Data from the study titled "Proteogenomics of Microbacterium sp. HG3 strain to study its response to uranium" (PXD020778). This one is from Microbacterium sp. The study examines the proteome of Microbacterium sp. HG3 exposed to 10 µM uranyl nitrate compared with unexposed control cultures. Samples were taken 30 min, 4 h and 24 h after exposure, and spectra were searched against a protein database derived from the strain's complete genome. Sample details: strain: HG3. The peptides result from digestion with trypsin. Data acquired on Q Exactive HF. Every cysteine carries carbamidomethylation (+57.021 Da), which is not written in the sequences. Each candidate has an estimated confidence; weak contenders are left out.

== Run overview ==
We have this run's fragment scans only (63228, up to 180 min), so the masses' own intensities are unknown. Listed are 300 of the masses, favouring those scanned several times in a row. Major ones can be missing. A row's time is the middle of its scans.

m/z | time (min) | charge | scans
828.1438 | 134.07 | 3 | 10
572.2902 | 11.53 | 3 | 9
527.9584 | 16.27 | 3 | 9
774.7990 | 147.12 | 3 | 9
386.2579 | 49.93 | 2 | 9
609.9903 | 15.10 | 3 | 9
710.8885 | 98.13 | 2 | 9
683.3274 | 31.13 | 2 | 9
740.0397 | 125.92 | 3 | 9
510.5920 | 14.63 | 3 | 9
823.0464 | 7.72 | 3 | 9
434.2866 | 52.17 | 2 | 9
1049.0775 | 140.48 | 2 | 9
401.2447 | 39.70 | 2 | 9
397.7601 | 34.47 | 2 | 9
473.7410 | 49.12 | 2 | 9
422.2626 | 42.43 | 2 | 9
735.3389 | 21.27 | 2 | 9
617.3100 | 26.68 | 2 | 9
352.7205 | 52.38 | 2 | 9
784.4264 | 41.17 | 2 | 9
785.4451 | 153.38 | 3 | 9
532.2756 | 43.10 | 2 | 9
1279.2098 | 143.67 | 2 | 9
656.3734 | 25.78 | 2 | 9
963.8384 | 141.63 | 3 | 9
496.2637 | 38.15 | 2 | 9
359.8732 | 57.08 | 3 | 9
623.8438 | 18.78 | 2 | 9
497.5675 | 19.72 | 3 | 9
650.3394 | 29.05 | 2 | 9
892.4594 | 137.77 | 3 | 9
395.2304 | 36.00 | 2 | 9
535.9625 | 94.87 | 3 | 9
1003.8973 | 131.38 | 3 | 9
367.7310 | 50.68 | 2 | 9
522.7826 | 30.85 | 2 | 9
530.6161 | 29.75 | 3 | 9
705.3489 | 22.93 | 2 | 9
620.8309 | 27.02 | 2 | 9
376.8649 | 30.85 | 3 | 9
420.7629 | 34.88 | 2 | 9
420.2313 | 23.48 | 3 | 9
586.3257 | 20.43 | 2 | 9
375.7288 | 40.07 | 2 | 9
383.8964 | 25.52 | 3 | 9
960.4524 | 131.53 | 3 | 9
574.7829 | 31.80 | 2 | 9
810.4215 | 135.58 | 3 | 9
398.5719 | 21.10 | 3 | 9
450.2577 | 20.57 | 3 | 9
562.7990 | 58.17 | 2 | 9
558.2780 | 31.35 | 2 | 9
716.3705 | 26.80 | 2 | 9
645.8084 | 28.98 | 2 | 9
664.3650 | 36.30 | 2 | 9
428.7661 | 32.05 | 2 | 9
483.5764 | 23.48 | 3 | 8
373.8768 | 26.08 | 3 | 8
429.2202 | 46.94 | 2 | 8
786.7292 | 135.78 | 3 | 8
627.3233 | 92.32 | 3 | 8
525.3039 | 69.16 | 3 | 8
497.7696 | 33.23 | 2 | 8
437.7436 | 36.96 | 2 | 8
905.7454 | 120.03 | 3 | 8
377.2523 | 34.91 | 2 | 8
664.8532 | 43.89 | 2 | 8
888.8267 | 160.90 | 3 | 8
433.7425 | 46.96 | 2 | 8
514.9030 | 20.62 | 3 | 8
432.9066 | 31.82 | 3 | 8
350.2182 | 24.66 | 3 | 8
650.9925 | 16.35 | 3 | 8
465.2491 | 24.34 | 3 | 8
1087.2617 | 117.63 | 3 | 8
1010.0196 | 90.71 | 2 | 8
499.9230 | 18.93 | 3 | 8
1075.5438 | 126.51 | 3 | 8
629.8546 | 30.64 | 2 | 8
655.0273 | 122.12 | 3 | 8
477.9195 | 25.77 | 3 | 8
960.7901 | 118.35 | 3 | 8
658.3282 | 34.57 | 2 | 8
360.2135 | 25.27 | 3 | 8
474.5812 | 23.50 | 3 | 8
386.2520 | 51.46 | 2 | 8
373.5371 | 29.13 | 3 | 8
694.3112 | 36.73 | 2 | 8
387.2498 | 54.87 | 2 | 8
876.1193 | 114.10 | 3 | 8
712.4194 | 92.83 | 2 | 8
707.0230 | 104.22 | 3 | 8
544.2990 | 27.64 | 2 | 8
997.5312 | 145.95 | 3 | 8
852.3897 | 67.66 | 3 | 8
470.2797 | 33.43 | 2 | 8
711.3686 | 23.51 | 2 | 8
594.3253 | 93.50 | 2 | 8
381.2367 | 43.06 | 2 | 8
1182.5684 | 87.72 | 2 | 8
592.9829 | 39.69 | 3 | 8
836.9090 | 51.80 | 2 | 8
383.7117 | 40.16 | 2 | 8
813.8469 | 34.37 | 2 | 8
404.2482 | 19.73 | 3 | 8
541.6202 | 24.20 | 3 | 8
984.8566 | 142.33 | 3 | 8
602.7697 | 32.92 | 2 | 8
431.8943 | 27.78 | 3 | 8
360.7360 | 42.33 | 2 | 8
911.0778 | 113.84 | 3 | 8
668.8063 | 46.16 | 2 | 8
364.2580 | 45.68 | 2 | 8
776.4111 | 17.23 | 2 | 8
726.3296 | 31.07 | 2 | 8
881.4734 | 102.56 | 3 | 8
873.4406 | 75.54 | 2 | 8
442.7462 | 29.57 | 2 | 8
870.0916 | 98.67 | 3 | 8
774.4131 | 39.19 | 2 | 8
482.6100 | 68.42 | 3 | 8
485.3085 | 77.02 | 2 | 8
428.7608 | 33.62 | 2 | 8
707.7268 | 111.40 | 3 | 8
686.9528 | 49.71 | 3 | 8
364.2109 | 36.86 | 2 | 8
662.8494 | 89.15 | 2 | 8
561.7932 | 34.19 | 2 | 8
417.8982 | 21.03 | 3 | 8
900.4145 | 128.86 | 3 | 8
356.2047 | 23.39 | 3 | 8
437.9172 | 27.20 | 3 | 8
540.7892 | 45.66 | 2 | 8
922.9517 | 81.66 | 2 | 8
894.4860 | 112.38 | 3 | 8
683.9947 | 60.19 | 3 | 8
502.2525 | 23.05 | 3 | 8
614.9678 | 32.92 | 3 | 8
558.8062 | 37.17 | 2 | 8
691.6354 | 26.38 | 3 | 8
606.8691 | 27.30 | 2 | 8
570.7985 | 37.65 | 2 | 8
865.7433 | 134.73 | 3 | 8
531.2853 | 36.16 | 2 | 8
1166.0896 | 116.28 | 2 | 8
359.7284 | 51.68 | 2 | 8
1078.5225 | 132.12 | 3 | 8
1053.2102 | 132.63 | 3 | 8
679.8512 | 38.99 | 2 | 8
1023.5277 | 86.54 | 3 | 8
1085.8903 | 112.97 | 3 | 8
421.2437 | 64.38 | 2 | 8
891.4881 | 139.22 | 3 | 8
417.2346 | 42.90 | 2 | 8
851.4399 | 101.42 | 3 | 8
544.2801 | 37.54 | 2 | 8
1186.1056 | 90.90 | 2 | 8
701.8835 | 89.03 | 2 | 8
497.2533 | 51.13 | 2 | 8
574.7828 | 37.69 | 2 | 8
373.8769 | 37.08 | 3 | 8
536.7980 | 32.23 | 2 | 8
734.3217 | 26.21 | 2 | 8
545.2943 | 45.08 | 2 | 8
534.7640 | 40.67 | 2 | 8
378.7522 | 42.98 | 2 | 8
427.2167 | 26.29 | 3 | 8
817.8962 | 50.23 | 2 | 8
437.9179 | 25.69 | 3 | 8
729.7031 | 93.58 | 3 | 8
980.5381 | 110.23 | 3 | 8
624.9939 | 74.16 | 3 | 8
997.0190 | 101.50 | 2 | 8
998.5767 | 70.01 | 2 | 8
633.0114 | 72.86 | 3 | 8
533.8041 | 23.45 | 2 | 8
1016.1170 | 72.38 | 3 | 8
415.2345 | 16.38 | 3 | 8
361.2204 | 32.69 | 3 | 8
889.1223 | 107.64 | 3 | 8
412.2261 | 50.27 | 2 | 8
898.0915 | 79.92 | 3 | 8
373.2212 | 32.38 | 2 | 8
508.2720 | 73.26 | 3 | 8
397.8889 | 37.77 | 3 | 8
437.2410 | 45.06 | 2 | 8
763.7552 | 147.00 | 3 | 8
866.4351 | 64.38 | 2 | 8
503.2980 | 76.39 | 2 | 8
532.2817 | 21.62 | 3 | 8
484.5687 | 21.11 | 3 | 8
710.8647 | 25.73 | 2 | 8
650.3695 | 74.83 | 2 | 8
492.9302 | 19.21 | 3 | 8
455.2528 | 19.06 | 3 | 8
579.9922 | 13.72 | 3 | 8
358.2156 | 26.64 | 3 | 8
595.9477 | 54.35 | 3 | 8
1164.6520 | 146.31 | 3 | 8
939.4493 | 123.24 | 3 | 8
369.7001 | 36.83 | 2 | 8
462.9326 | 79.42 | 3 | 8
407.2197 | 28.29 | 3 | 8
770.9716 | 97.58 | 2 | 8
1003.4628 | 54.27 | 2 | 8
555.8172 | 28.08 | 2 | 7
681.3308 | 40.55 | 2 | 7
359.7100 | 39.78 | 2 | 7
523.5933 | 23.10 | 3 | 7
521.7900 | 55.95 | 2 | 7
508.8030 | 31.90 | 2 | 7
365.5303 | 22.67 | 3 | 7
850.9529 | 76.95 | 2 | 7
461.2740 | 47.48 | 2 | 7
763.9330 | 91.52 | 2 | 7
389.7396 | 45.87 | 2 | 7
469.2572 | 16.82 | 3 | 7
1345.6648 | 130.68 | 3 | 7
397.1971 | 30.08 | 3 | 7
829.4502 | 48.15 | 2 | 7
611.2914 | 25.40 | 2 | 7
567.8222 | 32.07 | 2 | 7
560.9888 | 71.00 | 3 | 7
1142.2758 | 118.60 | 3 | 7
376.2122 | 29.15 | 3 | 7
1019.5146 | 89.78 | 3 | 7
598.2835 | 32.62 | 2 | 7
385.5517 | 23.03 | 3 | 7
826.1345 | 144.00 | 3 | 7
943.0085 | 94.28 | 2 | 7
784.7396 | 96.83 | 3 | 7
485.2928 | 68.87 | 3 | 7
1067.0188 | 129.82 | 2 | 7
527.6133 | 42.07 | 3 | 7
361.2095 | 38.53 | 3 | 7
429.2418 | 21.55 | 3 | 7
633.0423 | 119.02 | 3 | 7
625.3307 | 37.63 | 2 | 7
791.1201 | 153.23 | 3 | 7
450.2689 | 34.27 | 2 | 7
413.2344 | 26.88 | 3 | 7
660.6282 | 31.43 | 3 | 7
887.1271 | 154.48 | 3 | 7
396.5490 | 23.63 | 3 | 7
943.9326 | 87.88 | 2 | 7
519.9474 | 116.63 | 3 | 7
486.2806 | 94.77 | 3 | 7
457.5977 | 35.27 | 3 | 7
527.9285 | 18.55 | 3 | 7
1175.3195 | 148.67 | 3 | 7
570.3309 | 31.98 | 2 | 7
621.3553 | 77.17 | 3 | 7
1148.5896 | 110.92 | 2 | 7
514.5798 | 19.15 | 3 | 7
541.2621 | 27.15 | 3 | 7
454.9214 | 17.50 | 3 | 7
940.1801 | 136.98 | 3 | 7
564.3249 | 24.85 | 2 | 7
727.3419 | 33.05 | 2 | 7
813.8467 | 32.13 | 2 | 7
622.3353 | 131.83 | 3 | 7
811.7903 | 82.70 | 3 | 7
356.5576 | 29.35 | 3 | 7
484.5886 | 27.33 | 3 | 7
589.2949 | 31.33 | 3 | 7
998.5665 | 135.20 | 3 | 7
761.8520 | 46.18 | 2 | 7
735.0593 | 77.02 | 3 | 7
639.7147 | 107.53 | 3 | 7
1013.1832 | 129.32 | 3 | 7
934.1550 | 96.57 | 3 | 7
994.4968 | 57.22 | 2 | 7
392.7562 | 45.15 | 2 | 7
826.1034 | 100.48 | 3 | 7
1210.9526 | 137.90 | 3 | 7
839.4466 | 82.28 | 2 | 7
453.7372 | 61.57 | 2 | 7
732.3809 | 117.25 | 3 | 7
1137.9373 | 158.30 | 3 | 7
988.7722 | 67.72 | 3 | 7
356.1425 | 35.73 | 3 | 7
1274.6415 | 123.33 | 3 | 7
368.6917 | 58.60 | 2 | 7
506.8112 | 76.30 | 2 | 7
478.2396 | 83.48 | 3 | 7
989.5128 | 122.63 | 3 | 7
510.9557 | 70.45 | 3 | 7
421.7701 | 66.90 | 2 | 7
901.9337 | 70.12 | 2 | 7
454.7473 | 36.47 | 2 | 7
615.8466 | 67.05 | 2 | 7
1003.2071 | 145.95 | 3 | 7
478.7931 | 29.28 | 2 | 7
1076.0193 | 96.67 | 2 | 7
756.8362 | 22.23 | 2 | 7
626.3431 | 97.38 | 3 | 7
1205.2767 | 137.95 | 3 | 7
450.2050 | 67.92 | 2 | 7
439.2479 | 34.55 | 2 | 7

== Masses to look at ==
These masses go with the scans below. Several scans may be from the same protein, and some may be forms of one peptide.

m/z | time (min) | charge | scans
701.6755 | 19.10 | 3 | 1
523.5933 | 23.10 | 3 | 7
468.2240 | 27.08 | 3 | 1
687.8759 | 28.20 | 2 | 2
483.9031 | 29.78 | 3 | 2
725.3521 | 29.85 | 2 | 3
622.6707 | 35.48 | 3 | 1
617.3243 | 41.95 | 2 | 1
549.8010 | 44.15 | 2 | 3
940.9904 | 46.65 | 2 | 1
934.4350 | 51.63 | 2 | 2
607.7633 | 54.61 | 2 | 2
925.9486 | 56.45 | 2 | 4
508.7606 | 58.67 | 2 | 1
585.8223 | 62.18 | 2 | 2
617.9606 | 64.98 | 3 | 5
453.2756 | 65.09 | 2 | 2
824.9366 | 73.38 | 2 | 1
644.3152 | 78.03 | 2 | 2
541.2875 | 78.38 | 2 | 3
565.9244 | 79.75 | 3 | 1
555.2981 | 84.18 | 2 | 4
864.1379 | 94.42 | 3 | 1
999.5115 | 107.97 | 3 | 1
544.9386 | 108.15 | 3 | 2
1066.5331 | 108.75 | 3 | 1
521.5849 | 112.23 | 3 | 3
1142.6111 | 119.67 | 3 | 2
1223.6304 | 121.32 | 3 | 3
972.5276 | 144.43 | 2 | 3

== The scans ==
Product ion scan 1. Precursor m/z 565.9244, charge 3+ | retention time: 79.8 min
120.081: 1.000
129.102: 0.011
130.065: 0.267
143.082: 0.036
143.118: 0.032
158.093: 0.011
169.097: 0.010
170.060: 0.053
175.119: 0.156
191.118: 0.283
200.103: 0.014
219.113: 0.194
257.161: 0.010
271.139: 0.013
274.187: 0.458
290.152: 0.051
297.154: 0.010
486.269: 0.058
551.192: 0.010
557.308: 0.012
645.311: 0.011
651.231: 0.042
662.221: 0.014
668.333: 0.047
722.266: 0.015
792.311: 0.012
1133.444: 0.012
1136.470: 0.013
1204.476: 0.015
Annotation: -
Peptide: no reliable match

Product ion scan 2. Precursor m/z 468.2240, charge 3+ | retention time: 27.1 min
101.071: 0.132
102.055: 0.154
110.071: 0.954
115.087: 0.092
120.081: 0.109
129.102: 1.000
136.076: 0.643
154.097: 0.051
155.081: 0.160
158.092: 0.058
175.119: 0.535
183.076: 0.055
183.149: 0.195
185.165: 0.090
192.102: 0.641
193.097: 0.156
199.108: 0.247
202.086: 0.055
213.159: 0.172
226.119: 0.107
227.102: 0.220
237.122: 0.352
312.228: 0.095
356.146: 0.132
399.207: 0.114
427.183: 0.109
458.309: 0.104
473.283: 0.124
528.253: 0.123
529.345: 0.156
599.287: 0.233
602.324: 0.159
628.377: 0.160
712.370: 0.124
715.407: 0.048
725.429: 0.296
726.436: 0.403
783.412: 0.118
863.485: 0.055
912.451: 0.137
Annotation: 175.119 [y1 +R], 399.207 [y3 +SH], 528.253 [y4 +E], 599.287 [y5 +A], 712.370 [y6 +L], 783.412 [y7 +A], 912.451 [y8 +E], 158.092 [y1-17], 237.122 [a2], 356.146 [int(PEE)], 427.183 [int(PEEA)], 102.055 [immonium E], 110.071 [immonium H], 136.076 [immonium Y]
Peptide: YTPEEALAESHR
Certainty: 99%
Other possibilities: nothing close

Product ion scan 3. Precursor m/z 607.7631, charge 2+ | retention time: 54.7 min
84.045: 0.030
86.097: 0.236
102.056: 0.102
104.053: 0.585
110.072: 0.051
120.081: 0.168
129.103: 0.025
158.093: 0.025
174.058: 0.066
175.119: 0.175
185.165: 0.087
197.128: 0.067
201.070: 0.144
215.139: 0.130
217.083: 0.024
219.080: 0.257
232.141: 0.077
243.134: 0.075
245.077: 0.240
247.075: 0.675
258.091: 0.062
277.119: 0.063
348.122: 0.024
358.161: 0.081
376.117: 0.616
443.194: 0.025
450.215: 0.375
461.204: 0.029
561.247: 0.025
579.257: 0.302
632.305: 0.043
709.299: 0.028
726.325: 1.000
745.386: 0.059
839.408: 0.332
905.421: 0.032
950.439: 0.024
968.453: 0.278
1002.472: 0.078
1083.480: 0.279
Annotation: 175.119 [y1 +R], 450.215 [y4 +GSM], 579.257 [y5 +E], 726.325 [y6 +F], 839.408 [y7 +I], 968.453 [y8 +E], 1083.480 [y9 +D], 247.075 [b2 +MD], 376.117 [b3 +E], 158.093 [y1-17], 561.247 [y5-18], 709.299 [y6-17], 950.439 [y8-18], 219.080 [a2], 348.122 [a3], 215.139 [int(EI-28)], 217.083 [int(DE-28)], 243.134 [int(EI)], 245.077 [int(DE)], 277.119 [int(FE)], 358.161 [int(DEI)], 84.045 [immonium E-18], 86.097 [immonium L/I], 102.056 [immonium E], 104.053 [immonium M], 120.081 [immonium F]
Peptide: MDEIFEGSMR
Certainty: 99%
Other possibilities: nothing close
From: Phosphoenolpyruvate carboxykinase [GTP] (pckG, A0AAJ5SK89, Microbacterium maritypicum)
Probable second peptide in the scan: VIPCLDVADGR, charge 2, m/z 607.81; its peaks: 232.141 [y2], 632.305 [y6], 745.386 [y7], 905.421 [y8], 1002.472 [y9]

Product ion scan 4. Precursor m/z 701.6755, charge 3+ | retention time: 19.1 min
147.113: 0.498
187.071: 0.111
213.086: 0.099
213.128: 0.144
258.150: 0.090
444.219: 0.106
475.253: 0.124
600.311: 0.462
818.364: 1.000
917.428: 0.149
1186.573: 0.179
Annotation: 147.113 [y1 +K], 475.253 [y5], 1186.573 [y11], 444.219 [b4], 818.364 [b8], 917.428 [b9 +V], 187.071 [int(AD)], 213.086 [int(PD)]
Peptide: TRADGTTDVPDVERDAAGEK
Certainty: 90%
Other possibilities: nothing close
From: Glucokinase (glk, A0A4Y4B2V2, Microbacterium maritypicum)

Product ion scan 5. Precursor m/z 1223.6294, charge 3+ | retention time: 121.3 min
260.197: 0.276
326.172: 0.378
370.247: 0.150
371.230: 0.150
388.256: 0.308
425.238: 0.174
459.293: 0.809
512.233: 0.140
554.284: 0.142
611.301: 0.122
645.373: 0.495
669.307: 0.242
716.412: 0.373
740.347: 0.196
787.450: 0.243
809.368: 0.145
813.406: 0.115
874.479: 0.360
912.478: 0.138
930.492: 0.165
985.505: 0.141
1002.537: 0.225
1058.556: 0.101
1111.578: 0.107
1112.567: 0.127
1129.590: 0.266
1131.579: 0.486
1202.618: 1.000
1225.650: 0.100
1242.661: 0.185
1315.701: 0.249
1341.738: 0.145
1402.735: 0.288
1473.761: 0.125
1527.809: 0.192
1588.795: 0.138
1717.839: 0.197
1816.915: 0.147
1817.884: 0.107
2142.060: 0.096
Annotation: 260.197 [y2 +LK], 388.256 [y3 +Q], 459.293 [y4 +A], 645.373 [y5 +W], 716.412 [y6 +A], 787.450 [y7 +A], 874.479 [y8 +S], 1002.537 [y9 +Q], 1131.579 [y10 +E], 1202.618 [y11 +A], 1315.701 [y12 +I], 1402.735 [y13 +S], 1473.761 [y14 +A], 1588.795 [y15 +D], 1717.839 [y16 +E], 1816.915 [y17 +V], 2142.060 [y20 +PEV], 930.492 [b10], 1058.556 [b11 +Q], 1129.590 [b12 +A], 1242.661 [b13 +I], 1341.738 [b14 +V], 1527.809 [b16 +GE], 370.247 [y3-18], 371.230 [y3-17], 985.505 [y9-17], 813.406 [b9-18], 912.478 [b10-18], 1111.578 [b12-18], 1112.567 [b12-17], 1225.650 [b13-17], 326.172 [int(PEV)], 425.238 [int(PEVV)], 554.284 [int(PEVVE)], 669.307 [int(PEVVED)]
Peptide: SLLSANSSAVQAIVGEPEVVEDASIAEQSAAWAQLK
Certainty: 99%
Other possibilities: nothing close
From: DUF6421 family protein (PWF71_14040, A0AAJ6AMQ6, Microbacterium maritypicum)

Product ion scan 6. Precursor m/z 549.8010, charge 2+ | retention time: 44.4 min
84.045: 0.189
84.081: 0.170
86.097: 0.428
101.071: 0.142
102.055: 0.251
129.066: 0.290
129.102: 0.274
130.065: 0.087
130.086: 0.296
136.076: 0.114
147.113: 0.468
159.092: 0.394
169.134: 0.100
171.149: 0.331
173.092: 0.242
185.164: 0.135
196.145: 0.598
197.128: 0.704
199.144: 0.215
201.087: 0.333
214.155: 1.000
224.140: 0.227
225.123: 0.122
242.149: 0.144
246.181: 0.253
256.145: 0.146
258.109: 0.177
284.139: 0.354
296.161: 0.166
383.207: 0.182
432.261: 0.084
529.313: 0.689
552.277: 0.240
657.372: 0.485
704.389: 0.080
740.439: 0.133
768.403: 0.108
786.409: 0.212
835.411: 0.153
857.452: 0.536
Annotation: 147.113 [y1 +K], 246.181 [y2 +V], 432.261 [y3 +W], 529.313 [y4 +P], 657.372 [y6 +GA], 786.409 [y7 +E], 857.452 [y8 +A], 242.149 [b2 +QI], 129.102 [y1-18], 130.086 [y1-17], 768.403 [y7-18], 224.140 [b2-18], 225.123 [b2-17], 296.161 [b3-17], 552.277 [b6-18], 835.411 [b8-18], 101.071 [a1], 214.155 [a2], 129.066 [int(GA)], 173.092 [int(AE-28)], 201.087 [int(AE)], 256.145 [int(PW-28)], 258.109 [int(AEG)], 284.139 [int(PW)], 383.207 [int(PWV)], 84.045 [immonium E-18], 84.081 [immonium K-17], 86.097 [immonium L/I], 102.055 [immonium E], 159.092 [immonium W]
Peptide: QIAEGAPWVK
Certainty: 99%
Other possibilities: nothing close
From: Phosphoenolpyruvate carboxykinase [GTP] (pckG, A0AAJ5SK89, Microbacterium maritypicum)

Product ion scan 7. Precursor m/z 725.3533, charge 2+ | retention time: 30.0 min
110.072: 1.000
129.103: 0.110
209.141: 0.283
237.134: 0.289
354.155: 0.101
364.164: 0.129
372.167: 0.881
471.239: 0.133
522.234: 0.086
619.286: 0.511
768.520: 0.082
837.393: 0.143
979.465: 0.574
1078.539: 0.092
Annotation: 364.164 [y3 +CGK], 522.234 [y5 +SA], 619.286 [y6 +P], 837.393 [y8 +AF], 979.465 [y10 +AA], 1078.539 [y11 +V], 372.167 [b3 +AYH], 471.239 [b4 +V], 129.103 [y1-18], 354.155 [b3-18], 209.141 [int(HV-28)], 237.134 [int(HV)], 110.072 [immonium H]
Peptide: AYHVAAAFPSACGK
Certainty: 90%
Other possibilities: nothing close
From: Phosphoenolpyruvate carboxykinase [GTP] (pckG, A0AAJ5SK89, Microbacterium maritypicum)

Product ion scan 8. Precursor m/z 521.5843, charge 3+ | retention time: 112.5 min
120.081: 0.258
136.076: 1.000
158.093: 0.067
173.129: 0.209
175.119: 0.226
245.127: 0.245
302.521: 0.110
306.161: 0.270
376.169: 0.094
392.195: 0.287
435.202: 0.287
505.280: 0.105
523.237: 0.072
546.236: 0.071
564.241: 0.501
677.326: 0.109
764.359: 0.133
Annotation: 175.119 [y1 +R], 306.161 [y2 +M], 435.202 [y3 +E], 564.241 [y4 +E], 677.326 [y5 +L], 764.359 [y6 +S], 376.169 [b3 +MPF], 523.237 [b4 +F], 158.093 [y1-17], 546.236 [y4-18], 245.127 [int(PF)], 392.195 [int(PFF)], 505.280 [int(PFFL)], 120.081 [immonium F], 136.076 [immonium Y]
Peptide: MPFFLYSLEEMR
Certainty: 99%
Other possibilities: nothing close
From: DUF6421 family protein (PWF71_14040, A0AAJ6AMQ6, Microbacterium maritypicum)

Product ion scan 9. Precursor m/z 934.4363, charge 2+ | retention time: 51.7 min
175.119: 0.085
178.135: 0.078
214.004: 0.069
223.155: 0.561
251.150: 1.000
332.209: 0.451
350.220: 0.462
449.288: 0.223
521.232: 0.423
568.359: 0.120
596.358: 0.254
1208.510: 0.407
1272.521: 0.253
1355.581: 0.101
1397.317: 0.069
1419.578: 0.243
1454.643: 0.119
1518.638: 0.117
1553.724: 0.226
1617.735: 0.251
Annotation: 175.119 [y1 +R], 521.232 [y5], 1272.521 [y11], 1419.578 [y12 +F], 1518.638 [y13 +V], 1617.735 [y14 +V], 251.150 [b2 +HL], 350.220 [b3 +V], 449.288 [b4 +V], 596.358 [b5 +F], 1355.581 [y12-64], 1553.724 [y14-64], 332.209 [b3-18], 223.155 [a2], 568.359 [a5]
Peptide: HLVVFPM[Oxidation]YTQN[Deamidated]GSSDR
Certainty: 90%
Other possibilities: nothing close
From: DUF6421 family protein (PWF71_14040, A0AAJ6AMQ6, Microbacterium maritypicum)

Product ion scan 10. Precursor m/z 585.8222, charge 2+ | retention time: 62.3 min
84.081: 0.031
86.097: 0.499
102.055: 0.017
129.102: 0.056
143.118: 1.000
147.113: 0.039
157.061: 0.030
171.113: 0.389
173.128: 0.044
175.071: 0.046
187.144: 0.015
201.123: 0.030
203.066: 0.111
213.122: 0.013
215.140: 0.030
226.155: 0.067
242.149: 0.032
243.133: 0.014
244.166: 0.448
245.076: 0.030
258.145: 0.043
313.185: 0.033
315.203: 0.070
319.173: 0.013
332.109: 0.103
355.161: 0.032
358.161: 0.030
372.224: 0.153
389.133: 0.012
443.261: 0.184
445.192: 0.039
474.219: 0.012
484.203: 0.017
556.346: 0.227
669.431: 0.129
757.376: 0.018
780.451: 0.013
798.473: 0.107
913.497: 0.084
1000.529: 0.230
Annotation: 147.113 [y1 +K], 244.166 [y2 +P], 315.203 [y3 +A], 372.224 [y4 +G], 443.261 [y5 +A], 556.346 [y6 +L], 669.431 [y7 +I], 798.473 [y8 +E], 913.497 [y9 +D], 1000.529 [y10 +S], 171.113 [b2 +GL], 258.145 [b3 +S], 129.102 [y1-18], 226.155 [y2-18], 355.161 [b4-18], 484.203 [b5-18], 143.118 [a2], 173.128 [int(LS-28)], 175.071 [int(SD-28)], 201.123 [int(LS)], 203.066 [int(SD)], 215.140 [int(EI-28)], 242.149 [int(LAG)], 243.133 [int(EI)], 245.076 [int(DE)], 313.185 [int(LAGA)], 332.109 [int(SDE)], 358.161 [int(DEI)], 445.192 [int(LSDE)], 84.081 [immonium K-17], 86.097 [immonium L/I], 102.055 [immonium E]
Peptide: GLSDEILAGAPK
Certainty: 99%
Other possibilities: nothing close
From: DUF6421 family protein (PWF71_14040, A0AAJ6AMQ6, Microbacterium maritypicum)

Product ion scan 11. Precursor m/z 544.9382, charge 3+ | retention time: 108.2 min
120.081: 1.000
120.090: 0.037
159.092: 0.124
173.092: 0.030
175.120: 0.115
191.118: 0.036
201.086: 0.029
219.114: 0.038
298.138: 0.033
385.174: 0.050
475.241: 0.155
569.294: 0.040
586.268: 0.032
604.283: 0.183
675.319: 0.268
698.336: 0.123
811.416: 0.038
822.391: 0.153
Annotation: 175.120 [y1 +R], 475.241 [y3 +WN], 604.283 [y4 +E], 675.319 [y5 +A], 822.391 [y6 +F], 385.174 [b4], 569.294 [b6 +IA], 698.336 [b7 +E], 811.416 [b8 +I], 586.268 [y4-18], 173.092 [int(AE-28)], 191.118 [int(FA-28)], 201.086 [int(AE)], 219.114 [int(FA)], 298.138 [int(PAE)], 120.081 [immonium F], 159.092 [immonium W]
Peptide: SPAEIAEIFAEWNR
Certainty: 99%
Other possibilities: nothing close

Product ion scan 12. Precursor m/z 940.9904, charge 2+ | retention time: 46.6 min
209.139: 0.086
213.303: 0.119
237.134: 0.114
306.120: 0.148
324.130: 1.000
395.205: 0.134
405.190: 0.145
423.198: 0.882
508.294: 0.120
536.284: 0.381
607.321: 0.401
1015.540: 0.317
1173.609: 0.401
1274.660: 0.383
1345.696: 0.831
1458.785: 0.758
Annotation: 1015.540 [y9], 1173.609 [y11 +GT], 1274.660 [y12 +T], 1345.696 [y13 +A], 1458.785 [y14 +I], 324.130 [b3 +EGH], 423.198 [b4 +V], 536.284 [b5 +I], 607.321 [b6 +A], 306.120 [b3-18], 405.190 [b4-18], 395.205 [a4], 209.139 [int(HV-28)], 237.134 [int(HV)]
Peptide: EGHVIATGTPSELITAER
Certainty: 90%
Other possibilities: nothing close

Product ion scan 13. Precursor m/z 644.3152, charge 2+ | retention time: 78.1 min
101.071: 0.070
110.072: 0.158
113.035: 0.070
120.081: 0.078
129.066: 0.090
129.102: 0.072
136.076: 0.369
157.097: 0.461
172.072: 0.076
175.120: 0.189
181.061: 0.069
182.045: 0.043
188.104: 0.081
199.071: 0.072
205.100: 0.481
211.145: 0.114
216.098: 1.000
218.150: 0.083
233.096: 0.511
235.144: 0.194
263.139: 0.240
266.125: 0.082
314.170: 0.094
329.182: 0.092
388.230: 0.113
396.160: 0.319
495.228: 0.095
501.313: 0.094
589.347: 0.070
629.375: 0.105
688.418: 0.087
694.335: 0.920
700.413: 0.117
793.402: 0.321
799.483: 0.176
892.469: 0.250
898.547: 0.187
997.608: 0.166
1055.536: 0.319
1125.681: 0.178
Annotation: 175.120 [y1 +R], 694.335 [y6], 793.402 [y7 +V], 892.469 [y8 +V], 1055.536 [y9 +Y], 233.096 [b2 +TM], 396.160 [b3 +Y], 495.228 [b4 +V], 205.100 [a2], 235.144 [int(YV-28)], 263.139 [int(YV)], 120.081 [immonium F], 136.076 [immonium Y]
Peptide: TMYVVPFSMGR
Certainty: 99%
Other possibilities: nothing close
From: Phosphoenolpyruvate carboxykinase [GTP] (pckG, A0AAJ5SK89, Microbacterium maritypicum)

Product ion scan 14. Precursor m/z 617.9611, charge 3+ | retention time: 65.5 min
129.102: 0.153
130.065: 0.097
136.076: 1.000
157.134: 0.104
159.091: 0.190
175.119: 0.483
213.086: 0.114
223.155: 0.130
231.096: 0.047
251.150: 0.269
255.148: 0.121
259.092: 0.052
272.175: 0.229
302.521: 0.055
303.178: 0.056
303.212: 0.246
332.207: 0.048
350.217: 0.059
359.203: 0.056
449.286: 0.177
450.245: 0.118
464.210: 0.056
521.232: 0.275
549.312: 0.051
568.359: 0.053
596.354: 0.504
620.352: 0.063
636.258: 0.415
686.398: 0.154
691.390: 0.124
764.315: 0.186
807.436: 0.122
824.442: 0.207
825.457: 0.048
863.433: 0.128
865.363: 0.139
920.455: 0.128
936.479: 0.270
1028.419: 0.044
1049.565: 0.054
Compared with scan 9, the neutral mass is about 16.00 Da lighter. The peaks in common include that scan's b2, b3, b4, b5, y1 and y5.
Annotation: 175.119 [y1 +R], 464.210 [y4 +SSD], 521.232 [y5 +G], 636.258 [y6 +N[Deamidated]], 764.315 [y7 +Q], 865.363 [y8 +T], 1028.419 [y9 +Y], 251.150 [b2 +HL], 350.217 [b3 +V], 449.286 [b4 +V], 596.354 [b5 +F], 824.442 [b7 +PM], 332.207 [b3-18], 223.155 [a2], 568.359 [a5], 136.076 [immonium Y]
Peptide: HLVVFPMYTQN[Deamidated]GSSDR
Certainty: 99%
Other possibilities: nothing close
From: DUF6421 family protein (PWF71_14040, A0AAJ6AMQ6, Microbacterium maritypicum)

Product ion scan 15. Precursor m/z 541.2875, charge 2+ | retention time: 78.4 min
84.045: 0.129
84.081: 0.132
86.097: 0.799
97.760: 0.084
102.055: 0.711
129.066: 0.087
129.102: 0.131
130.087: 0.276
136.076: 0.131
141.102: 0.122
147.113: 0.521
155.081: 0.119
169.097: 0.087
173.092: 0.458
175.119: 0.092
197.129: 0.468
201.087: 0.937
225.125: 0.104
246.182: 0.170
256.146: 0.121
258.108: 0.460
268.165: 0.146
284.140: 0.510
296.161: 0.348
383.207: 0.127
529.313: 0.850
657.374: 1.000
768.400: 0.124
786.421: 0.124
Compared with scan 6, this peptide measures about 17.03 Da lighter. Recurring here: scan 6's y1, y2, y4, y6 and y7. Shifted by that mass: that scan's b2 to 225.125.
Annotation: 147.113 [y1 +K], 246.182 [y2 +V], 529.313 [y4 +PW], 657.374 [y6 +GA], 786.421 [y7 +E], 225.125 [b2 +[Gln->pyro-Glu]-QI], 296.161 [b3 +A], 129.102 [y1-18], 130.087 [y1-17], 768.400 [y7-18], 84.045 [a1], 197.129 [a2], 268.165 [a3], 129.066 [int(GA)], 141.102 [int(AP-28)], 169.097 [int(AP)], 173.092 [int(AE-28)], 201.087 [int(AE)], 256.146 [int(PW-28)], 258.108 [int(AEG)], 284.140 [int(PW)], 383.207 [int(PWV)], 84.081 [immonium K-17], 86.097 [immonium L/I], 102.055 [immonium E]
Peptide: [Gln->pyro-Glu]-QIAEGAPWVK
Certainty: 99%
Other possibilities: nothing close
From: Phosphoenolpyruvate carboxykinase [GTP] (pckG, A0AAJ5SK89, Microbacterium maritypicum)

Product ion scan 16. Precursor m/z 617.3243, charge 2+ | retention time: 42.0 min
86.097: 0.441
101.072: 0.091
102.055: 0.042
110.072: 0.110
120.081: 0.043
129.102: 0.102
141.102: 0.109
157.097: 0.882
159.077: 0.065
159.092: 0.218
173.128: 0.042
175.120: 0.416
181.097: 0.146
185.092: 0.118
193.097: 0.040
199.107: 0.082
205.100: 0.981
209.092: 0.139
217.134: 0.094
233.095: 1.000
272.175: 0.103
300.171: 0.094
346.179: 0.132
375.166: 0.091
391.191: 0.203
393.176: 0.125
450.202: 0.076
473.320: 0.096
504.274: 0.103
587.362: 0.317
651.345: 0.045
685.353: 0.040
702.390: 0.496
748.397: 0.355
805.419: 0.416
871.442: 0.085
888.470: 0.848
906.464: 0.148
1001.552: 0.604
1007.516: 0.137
Annotation: 175.120 [y1 +R], 473.320 [y4 +GLK], 587.362 [y5 +N], 702.390 [y6 +D], 888.470 [y7 +W], 1001.552 [y8 +L], 233.095 [b2 +TM], 346.179 [b3 +L], 871.442 [y7-17], 205.100 [a2], 272.175 [int(LW-28)], 300.171 [int(LW)], 86.097 [immonium L/I], 159.092 [immonium W]
Peptide: TMLWDNGLKR
Certainty: 99%
Other possibilities: nothing close

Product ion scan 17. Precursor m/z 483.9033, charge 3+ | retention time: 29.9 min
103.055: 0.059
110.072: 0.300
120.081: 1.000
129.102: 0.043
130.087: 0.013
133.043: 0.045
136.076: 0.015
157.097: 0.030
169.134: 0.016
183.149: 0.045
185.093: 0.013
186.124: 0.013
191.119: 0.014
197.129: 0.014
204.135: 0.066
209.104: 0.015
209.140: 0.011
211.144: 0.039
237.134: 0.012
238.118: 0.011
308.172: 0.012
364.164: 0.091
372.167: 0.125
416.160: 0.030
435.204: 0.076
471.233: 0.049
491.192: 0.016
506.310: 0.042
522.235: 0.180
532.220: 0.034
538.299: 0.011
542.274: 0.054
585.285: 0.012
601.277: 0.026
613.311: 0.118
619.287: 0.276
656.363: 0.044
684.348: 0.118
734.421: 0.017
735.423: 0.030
Same neutral mass as scan 7, in a different charge state and at about the same time. Recurring here: that scan's b3, b4, y3, y5 and y6.
Annotation: 204.135 [y2 +GK], 364.164 [y3 +C], 435.204 [y4 +A], 522.235 [y5 +S], 619.287 [y6 +P], 372.167 [b3 +AYH], 471.233 [b4 +V], 542.274 [b5 +A], 613.311 [b6 +A], 684.348 [b7 +A], 129.102 [y1-18], 130.087 [y1-17], 186.124 [y2-18], 601.277 [y6-18], 157.097 [int(PS-28)], 185.093 [int(PS)], 209.140 [int(HV-28)], 237.134 [int(HV)], 308.172 [int(HVA)], 416.160 [int(PSAC)], 110.072 [immonium H], 120.081 [immonium F], 133.043 [immonium C(cam)], 136.076 [immonium Y]
Peptide: AYHVAAAFPSACGK
Certainty: 99%
Other possibilities: nothing close
From: Phosphoenolpyruvate carboxykinase [GTP] (pckG, A0AAJ5SK89, Microbacterium maritypicum)

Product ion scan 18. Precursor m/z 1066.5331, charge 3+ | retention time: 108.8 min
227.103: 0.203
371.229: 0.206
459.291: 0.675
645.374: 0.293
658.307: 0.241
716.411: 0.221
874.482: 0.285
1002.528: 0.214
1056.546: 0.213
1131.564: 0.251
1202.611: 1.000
Relative to scan 5, this peptide measures about 471.29 Da lighter. Shared peaks include that scan's y4, y5, y6, y8, y9, y10 and y11. Moved by the same mass: scan 5's b12 to 658.307 (b7 here).
Annotation: 459.291 [y4], 645.374 [y5 +W], 716.411 [y6 +A], 874.482 [y8 +SA], 1002.528 [y9 +Q], 1131.564 [y10 +E], 1202.611 [y11 +A], 658.307 [b7], 1056.546 [b11], 371.229 [y3-17], 227.103 [int(EP)]
Peptide: NSSAVQAIVGEPEVVEDASIAEQSAAWAQLK
Certainty: 90%
Other possibilities: nothing close
From: DUF6421 family protein (PWF71_14040, A0AAJ6AMQ6, Microbacterium maritypicum)

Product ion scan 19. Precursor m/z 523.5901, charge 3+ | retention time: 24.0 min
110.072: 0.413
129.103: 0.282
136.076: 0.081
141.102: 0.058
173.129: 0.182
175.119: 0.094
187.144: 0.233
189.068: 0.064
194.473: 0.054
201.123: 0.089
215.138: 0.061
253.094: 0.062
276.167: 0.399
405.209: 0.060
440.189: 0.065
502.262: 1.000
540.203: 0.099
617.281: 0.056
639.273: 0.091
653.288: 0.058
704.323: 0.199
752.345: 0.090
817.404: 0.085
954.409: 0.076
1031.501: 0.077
Annotation: 175.119 [y1 +R], 276.167 [y2 +T], 405.209 [y3 +E], 502.262 [y4 +P], 704.323 [y6 +SD], 817.404 [y7 +L], 1031.501 [y9 +DV], 201.123 [b2 +IS], 653.288 [b6], 173.129 [a2], 253.094 [int(HD)], 110.072 [immonium H]
Peptide: ISEAHDVLSDPETR
Certainty: 99%
Other possibilities: nothing close
From: Molecular chaperone DnaJ (MLI01_08060, A0A4Y4B2B9, Microbacterium maritypicum)

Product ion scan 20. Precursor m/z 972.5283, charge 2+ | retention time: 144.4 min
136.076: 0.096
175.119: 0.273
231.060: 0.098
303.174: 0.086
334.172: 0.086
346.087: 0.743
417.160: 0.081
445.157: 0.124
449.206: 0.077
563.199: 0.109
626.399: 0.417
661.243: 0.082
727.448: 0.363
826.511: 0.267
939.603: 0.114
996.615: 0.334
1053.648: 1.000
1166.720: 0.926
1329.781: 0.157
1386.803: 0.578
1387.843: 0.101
Annotation: 175.119 [y1 +R], 303.174 [y2 +Q], 626.399 [y5 +PLL], 727.448 [y6 +T], 826.511 [y7 +V], 939.603 [y8 +L], 996.615 [y9 +G], 1053.648 [y10 +G], 1166.720 [y11 +L], 1329.781 [y12 +Y], 1386.803 [y13 +G], 231.060 [b2 +DD], 346.087 [b3 +D], 445.157 [b4 +V], 417.160 [a4], 136.076 [immonium Y]
Peptide: DDDVLGYLGGLVTPLLQR
Certainty: 99%
Other possibilities: nothing close
From: Enoyl-CoA hydratase (MLI01_12860, A0A4Y4B3Q5, Microbacterium maritypicum)

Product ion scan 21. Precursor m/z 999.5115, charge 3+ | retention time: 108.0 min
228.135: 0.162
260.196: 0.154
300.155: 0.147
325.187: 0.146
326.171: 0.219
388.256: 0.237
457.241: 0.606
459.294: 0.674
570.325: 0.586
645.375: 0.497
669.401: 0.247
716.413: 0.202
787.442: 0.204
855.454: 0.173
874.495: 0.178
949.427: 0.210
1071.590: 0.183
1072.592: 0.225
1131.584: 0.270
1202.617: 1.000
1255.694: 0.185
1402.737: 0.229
Against scan 18, the neutral mass is about 201.06 Da lighter. Shared peaks include scan 18's y4, y5, y6, y10 and y11. Moved by the same mass: scan 18's b7 to 457.241 (b5 here).
Annotation: 260.196 [y2 +LK], 388.256 [y3 +Q], 459.294 [y4 +A], 645.375 [y5 +W], 716.413 [y6 +A], 787.442 [y7 +A], 1131.584 [y10 +EQS], 1202.617 [y11 +A], 1402.737 [y13 +SI], 457.241 [b5], 570.325 [b6 +I], 669.401 [b7 +V], 855.454 [b9 +GE], 228.135 [int(VQ)], 326.171 [int(PEV)]
Peptide: SAVQAIVGEPEVVEDASIAEQSAAWAQLK
Certainty: 99%
Other possibilities: nothing close
From: DUF6421 family protein (PWF71_14040, A0AAJ6AMQ6, Microbacterium maritypicum)

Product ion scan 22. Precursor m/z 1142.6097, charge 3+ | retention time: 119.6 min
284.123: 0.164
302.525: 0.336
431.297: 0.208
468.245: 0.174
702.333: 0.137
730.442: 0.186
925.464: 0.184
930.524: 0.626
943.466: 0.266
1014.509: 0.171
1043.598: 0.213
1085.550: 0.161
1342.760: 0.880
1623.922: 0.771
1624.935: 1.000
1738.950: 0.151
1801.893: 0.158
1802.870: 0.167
Annotation: -
Peptide: unknown

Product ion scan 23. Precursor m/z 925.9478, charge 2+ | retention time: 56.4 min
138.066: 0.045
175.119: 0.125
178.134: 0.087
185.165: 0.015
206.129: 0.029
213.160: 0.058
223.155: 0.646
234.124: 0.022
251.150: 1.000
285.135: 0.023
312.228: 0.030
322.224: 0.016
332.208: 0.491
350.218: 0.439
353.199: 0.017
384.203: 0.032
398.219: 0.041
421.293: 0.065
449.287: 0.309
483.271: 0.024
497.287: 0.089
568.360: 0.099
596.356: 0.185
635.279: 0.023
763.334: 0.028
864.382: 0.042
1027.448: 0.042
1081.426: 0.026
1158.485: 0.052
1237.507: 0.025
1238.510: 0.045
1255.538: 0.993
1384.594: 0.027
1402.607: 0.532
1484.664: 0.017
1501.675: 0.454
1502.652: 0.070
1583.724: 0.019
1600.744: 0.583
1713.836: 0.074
Compared with scan 14, the neutral mass is about 0.98 Da lighter. The peaks in common include that scan's b2, b3, b4, b5 and y1. Shifted by that mass: scan 14's y6 to 635.279, y7 to 763.334, y8 to 864.382, y9 to 1027.448.
Annotation: 175.119 [y1 +R], 635.279 [y6], 763.334 [y7 +Q], 864.382 [y8 +T], 1027.448 [y9 +Y], 1158.485 [y10 +M], 1255.538 [y11 +P], 1402.607 [y12 +F], 1501.675 [y13 +V], 1600.744 [y14 +V], 1713.836 [y15 +L], 251.150 [b2 +HL], 350.218 [b3 +V], 449.287 [b4 +V], 596.356 [b5 +F], 1238.510 [y11-17], 1384.594 [y12-18], 1583.724 [y14-17], 332.208 [b3-18], 223.155 [a2], 322.224 [a3], 421.293 [a4], 568.360 [a5], 185.165 [int(LV-28)], 213.160 [int(LV)], 312.228 [int(LVV)]
Peptide: HLVVFPMYTQNGSSDR
Certainty: 99%
Other possibilities: nothing close
From: DUF6421 family protein (PWF71_14040, A0AAJ6AMQ6, Microbacterium maritypicum)

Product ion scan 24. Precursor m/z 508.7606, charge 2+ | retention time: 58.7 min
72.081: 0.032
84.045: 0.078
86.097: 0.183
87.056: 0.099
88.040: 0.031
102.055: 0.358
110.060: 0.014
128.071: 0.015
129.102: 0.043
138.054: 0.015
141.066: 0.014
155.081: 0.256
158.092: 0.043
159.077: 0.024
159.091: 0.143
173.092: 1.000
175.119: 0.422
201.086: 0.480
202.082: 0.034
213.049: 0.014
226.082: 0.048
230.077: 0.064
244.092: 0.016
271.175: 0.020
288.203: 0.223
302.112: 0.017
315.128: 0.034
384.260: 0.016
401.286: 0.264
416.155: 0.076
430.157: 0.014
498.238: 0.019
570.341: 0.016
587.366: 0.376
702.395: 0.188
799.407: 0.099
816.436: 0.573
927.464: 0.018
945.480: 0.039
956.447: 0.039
Annotation: 175.119 [y1 +R], 288.203 [y2 +L], 401.286 [y3 +L], 587.366 [y4 +W], 702.395 [y5 +D], 816.436 [y6 +N], 945.480 [y7 +E], 201.086 [b2 +AE], 315.128 [b3 +N], 430.157 [b4 +D], 158.092 [y1-17], 271.175 [y2-17], 384.260 [y3-17], 570.341 [y4-17], 799.407 [y6-17], 927.464 [y7-18], 173.092 [a2], 202.082 [int(ND-28)], 226.082 [int(EN-18)], 230.077 [int(ND)], 244.092 [int(EN)], 302.112 [int(DW)], 416.155 [int(NDW)], 84.045 [immonium E-18], 86.097 [immonium L/I], 87.056 [immonium N], 88.040 [immonium D], 102.055 [immonium E], 159.091 [immonium W]
Peptide: AENDWLLR
Certainty: 99%
Other possibilities: nothing close
From: Phosphoenolpyruvate carboxykinase [GTP] (pckG, A0AAJ5SK89, Microbacterium maritypicum)

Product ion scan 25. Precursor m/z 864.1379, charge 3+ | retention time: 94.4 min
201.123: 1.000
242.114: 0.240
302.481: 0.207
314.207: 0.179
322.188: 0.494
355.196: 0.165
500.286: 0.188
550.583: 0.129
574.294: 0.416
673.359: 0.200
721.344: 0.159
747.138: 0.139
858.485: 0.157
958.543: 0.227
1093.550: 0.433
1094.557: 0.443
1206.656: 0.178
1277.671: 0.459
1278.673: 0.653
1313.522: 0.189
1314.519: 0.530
Annotation: 574.294 [y7], 673.359 [y8 +V], 958.543 [y11 +TAI], 1093.550 [b10], 1206.656 [b11 +L], 1277.671 [b12 +A], 242.114 [int(PGS)], 355.196 [int(PGSL)], 1094.557 [b10 iso1], 1278.673 [b12 iso1]
Peptide: AEILHSVDLDLAPGSLTAIVGANGAGK at M+1
Certainty: 60%
Other possibilities: something else - 40%

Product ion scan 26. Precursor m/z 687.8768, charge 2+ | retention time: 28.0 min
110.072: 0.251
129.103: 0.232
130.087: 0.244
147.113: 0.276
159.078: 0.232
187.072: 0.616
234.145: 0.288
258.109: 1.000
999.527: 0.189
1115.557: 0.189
Annotation: 147.113 [y1 +K], 187.072 [b2 +DA], 258.109 [b3 +A], 1115.557 [b10], 129.103 [y1-18], 130.087 [y1-17], 159.078 [a2]
Peptide: DAAIAIREM[Oxidation]QIK
Certainty: 90%
Other possibilities: nothing close
From: DUF6421 family protein (PWF71_14040, A0AAJ6AMQ6, Microbacterium maritypicum)

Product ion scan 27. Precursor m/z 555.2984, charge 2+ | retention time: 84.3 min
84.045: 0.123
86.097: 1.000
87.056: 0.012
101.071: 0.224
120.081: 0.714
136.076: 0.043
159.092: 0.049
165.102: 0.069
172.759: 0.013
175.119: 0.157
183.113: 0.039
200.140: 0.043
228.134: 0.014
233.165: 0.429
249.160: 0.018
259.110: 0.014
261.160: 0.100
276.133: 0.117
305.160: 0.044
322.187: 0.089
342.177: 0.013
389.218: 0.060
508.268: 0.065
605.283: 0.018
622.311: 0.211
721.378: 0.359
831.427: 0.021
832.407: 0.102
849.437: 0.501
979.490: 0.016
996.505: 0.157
Annotation: 175.119 [y1 +R], 322.187 [y2 +F], 508.268 [y3 +W], 622.311 [y4 +N], 721.378 [y5 +V], 849.437 [y6 +Q], 996.505 [y7 +F], 261.160 [b2 +IF], 389.218 [b3 +Q], 305.160 [y2-17], 605.283 [y4-17], 832.407 [y6-17], 233.165 [a2], 200.140 [int(QV-28)], 228.134 [int(QV)], 276.133 [int(FQ)], 342.177 [int(QVN)], 84.045 [immonium Q-17], 86.097 [immonium L/I], 87.056 [immonium N], 101.071 [immonium Q], 120.081 [immonium F], 159.092 [immonium W]
Peptide: IFQVNWFR
Certainty: 99%
Other possibilities: nothing close
From: Phosphoenolpyruvate carboxykinase [GTP] (pckG, A0AAJ5SK89, Microbacterium maritypicum)

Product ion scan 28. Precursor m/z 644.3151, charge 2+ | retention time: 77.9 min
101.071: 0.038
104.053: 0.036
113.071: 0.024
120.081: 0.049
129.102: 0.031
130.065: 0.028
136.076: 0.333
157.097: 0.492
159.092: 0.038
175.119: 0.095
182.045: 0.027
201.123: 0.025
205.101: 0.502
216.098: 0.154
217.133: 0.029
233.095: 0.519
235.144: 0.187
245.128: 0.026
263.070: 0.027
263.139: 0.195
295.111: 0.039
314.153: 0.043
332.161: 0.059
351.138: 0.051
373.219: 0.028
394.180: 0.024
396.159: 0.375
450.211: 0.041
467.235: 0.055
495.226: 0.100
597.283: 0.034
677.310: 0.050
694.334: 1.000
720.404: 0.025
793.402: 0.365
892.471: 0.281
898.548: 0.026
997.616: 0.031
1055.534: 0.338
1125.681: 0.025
The same precursor as scan 13 and at about the same time. Shared peaks include scan 13's b2, b3, b4, y1, y6, y7, y8 and y9.
Annotation: 175.119 [y1 +R], 450.211 [y4 +SMG], 597.283 [y5 +F], 694.334 [y6 +P], 793.402 [y7 +V], 892.471 [y8 +V], 1055.534 [y9 +Y], 233.095 [b2 +TM], 396.159 [b3 +Y], 495.226 [b4 +V], 677.310 [y6-17], 205.101 [a2], 467.235 [a4], 217.133 [int(PF-28)], 235.144 [int(YV-28)], 245.128 [int(PF)], 263.139 [int(YV)], 295.111 [int(MY)], 314.153 [int(PFS-18)], 332.161 [int(PFS)], 394.180 [int(MYV)], 104.053 [immonium M], 120.081 [immonium F], 136.076 [immonium Y]
Peptide: TMYVVPFSMGR
Certainty: 99%
Other possibilities: nothing close
From: Phosphoenolpyruvate carboxykinase [GTP] (pckG, A0AAJ5SK89, Microbacterium maritypicum)

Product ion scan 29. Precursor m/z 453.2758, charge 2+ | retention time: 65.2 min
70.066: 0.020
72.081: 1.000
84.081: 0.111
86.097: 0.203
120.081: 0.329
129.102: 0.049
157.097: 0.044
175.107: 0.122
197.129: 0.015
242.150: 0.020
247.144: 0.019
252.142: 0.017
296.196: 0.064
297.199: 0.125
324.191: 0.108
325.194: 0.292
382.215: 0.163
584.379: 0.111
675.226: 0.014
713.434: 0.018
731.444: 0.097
Annotation: 175.107 [y2 +VG], 584.379 [b6], 731.444 [b7 +F], 157.097 [y2-18], 713.434 [b7-18], 242.150 [int(LAG)], 247.144 [int(FV)], 72.081 [immonium V], 84.081 [immonium K-17], 86.097 [immonium L/I], 120.081 [immonium F]
Peptide: KTLAGLFVG
Certainty: 90%
Other possibilities: nothing close

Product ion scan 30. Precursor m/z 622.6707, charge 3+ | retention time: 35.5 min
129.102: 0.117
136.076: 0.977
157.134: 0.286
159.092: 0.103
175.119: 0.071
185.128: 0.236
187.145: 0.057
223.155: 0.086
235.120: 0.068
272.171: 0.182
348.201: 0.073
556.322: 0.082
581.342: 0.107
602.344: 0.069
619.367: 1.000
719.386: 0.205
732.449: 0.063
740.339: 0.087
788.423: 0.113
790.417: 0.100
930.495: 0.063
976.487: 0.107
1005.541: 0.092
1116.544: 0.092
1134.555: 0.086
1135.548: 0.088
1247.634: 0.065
Annotation: 175.119 [y1 +R], 272.171 [y2 +P], 619.367 [y5 +PLH], 732.449 [y6 +I], 1005.541 [y9 +DGT], 556.322 [b5], 719.386 [b6 +Y], 790.417 [b7 +A], 976.487 [b9 +AD], 1134.555 [b11 +GT], 1247.634 [b12 +I], 602.344 [y5-17], 1116.544 [b11-18], 235.120 [int(HP)], 348.201 [int(PLH)], 136.076 [immonium Y]
Peptide: RGQTLYAADGTIPLHPR
Certainty: 99%
Other possibilities: nothing close

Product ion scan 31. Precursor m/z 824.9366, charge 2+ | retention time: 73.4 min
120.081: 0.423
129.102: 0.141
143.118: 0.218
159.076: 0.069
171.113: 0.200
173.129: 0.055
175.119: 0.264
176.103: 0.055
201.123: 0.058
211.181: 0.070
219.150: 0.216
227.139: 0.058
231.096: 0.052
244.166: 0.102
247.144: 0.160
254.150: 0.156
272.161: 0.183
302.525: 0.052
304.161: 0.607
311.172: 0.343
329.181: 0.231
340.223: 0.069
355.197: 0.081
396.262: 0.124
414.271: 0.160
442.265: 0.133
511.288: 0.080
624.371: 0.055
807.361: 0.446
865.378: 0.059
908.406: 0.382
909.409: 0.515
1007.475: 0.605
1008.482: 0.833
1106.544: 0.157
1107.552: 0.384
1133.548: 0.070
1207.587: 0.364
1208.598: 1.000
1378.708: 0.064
Annotation: 175.119 [y1 +R], 304.161 [y2 +E], 807.361 [y7], 908.406 [y8 +T], 1007.475 [y9 +V], 1106.544 [y10 +V], 1207.587 [y11 +T], 171.113 [b2 +GL], 272.161 [b3 +T], 329.181 [b4 +G], 442.265 [b5 +I], 254.150 [b3-18], 311.172 [b4-18], 624.371 [b7-18], 143.118 [a2], 244.166 [a3], 414.271 [a5], 159.076 [int(TG)], 173.129 [int(TV-28)], 201.123 [int(TV)], 120.081 [immonium F]
Peptide: GLTGITVVTPSGFDER
Certainty: 90%
Other possibilities: nothing close
From: Peptidase S11 D-alanyl-D-alanine carboxypeptidase A N-terminal domain-containing protein (MLI01_23380, A0A4Y4BC15, Microbacterium maritypicum)

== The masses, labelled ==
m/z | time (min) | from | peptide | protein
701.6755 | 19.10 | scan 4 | TRADGTTDVPDVERDAAGEK | glk
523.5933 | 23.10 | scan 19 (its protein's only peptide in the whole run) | ISEAHDVLSDPETR | Molecular chaperone DnaJ (A0A4Y4B2B9) (rests on one peptide)
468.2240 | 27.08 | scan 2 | YTPEEALAESHR | -
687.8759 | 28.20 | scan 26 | DAAIAIREM[Oxidation]QIK | DUF6421 family protein (A0AAJ6AMQ6)
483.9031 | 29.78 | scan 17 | AYHVAAAFPSACGK | pckG
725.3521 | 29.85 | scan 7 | AYHVAAAFPSACGK | pckG
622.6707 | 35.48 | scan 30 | RGQTLYAADGTIPLHPR | -
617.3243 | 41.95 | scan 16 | TMLWDNGLKR | -
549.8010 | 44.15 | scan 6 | QIAEGAPWVK | pckG
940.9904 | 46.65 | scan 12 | EGHVIATGTPSELITAER | -
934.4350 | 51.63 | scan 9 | HLVVFPM[Oxidation]YTQN[Deamidated]GSSDR | DUF6421 family protein (A0AAJ6AMQ6)
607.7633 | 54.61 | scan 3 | MDEIFEGSMR | pckG
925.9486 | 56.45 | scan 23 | HLVVFPMYTQNGSSDR | DUF6421 family protein (A0AAJ6AMQ6)
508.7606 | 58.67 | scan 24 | AENDWLLR | pckG
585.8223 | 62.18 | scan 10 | GLSDEILAGAPK | DUF6421 family protein (A0AAJ6AMQ6)
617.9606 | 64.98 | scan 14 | HLVVFPMYTQN[Deamidated]GSSDR | DUF6421 family protein (A0AAJ6AMQ6)
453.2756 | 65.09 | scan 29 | KTLAGLFVG | -
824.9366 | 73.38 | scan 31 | GLTGITVVTPSGFDER | Peptidase S11 D-alanyl-D-alanine carboxypeptidase A N-terminal domain-containing protein (A0A4Y4BC15)
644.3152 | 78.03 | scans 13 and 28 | TMYVVPFSMGR | pckG
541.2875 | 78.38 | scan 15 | [Gln->pyro-Glu]-QIAEGAPWVK | pckG
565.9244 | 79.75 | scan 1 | unlabelled | -
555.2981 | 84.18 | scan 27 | IFQVNWFR | pckG
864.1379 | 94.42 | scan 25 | AEILHSVDLDLAPGSLTAIVGANGAGK at M+1 (uncertain) | -
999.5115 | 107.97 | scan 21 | SAVQAIVGEPEVVEDASIAEQSAAWAQLK | DUF6421 family protein (A0AAJ6AMQ6)
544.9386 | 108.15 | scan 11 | SPAEIAEIFAEWNR | -
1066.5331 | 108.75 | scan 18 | NSSAVQAIVGEPEVVEDASIAEQSAAWAQLK | DUF6421 family protein (A0AAJ6AMQ6)
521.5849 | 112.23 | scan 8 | MPFFLYSLEEMR | DUF6421 family protein (A0AAJ6AMQ6)
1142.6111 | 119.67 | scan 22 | unlabelled | -
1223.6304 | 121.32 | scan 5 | SLLSANSSAVQAIVGEPEVVEDASIAEQSAAWAQLK | DUF6421 family protein (A0AAJ6AMQ6)
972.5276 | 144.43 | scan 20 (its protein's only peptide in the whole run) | DDDVLGYLGGLVTPLLQR | Enoyl-CoA hydratase (A0A4Y4B3Q5) (rests on one peptide)

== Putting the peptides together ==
- Scans 3, 6, 7, 13, 15, 17, 24, 27 and 28: 6 peptides of Phosphoenolpyruvate carboxykinase [GTP] (pckG, A0AAJ5SK89, Microbacterium maritypicum). These scans cover residues 58-65, 127-136, 139-149, 184-193, 277-290 and 508-515 of its 620 residues.
- Scans 5, 8, 9, 10, 14, 18, 21, 23 and 26: 7 peptides of DUF6421 family protein (PWF71_14040, A0AAJ6AMQ6, Microbacterium maritypicum). These scans cover residues 2-49, 126-141, 275-286 and 429-440 of its 479 residues.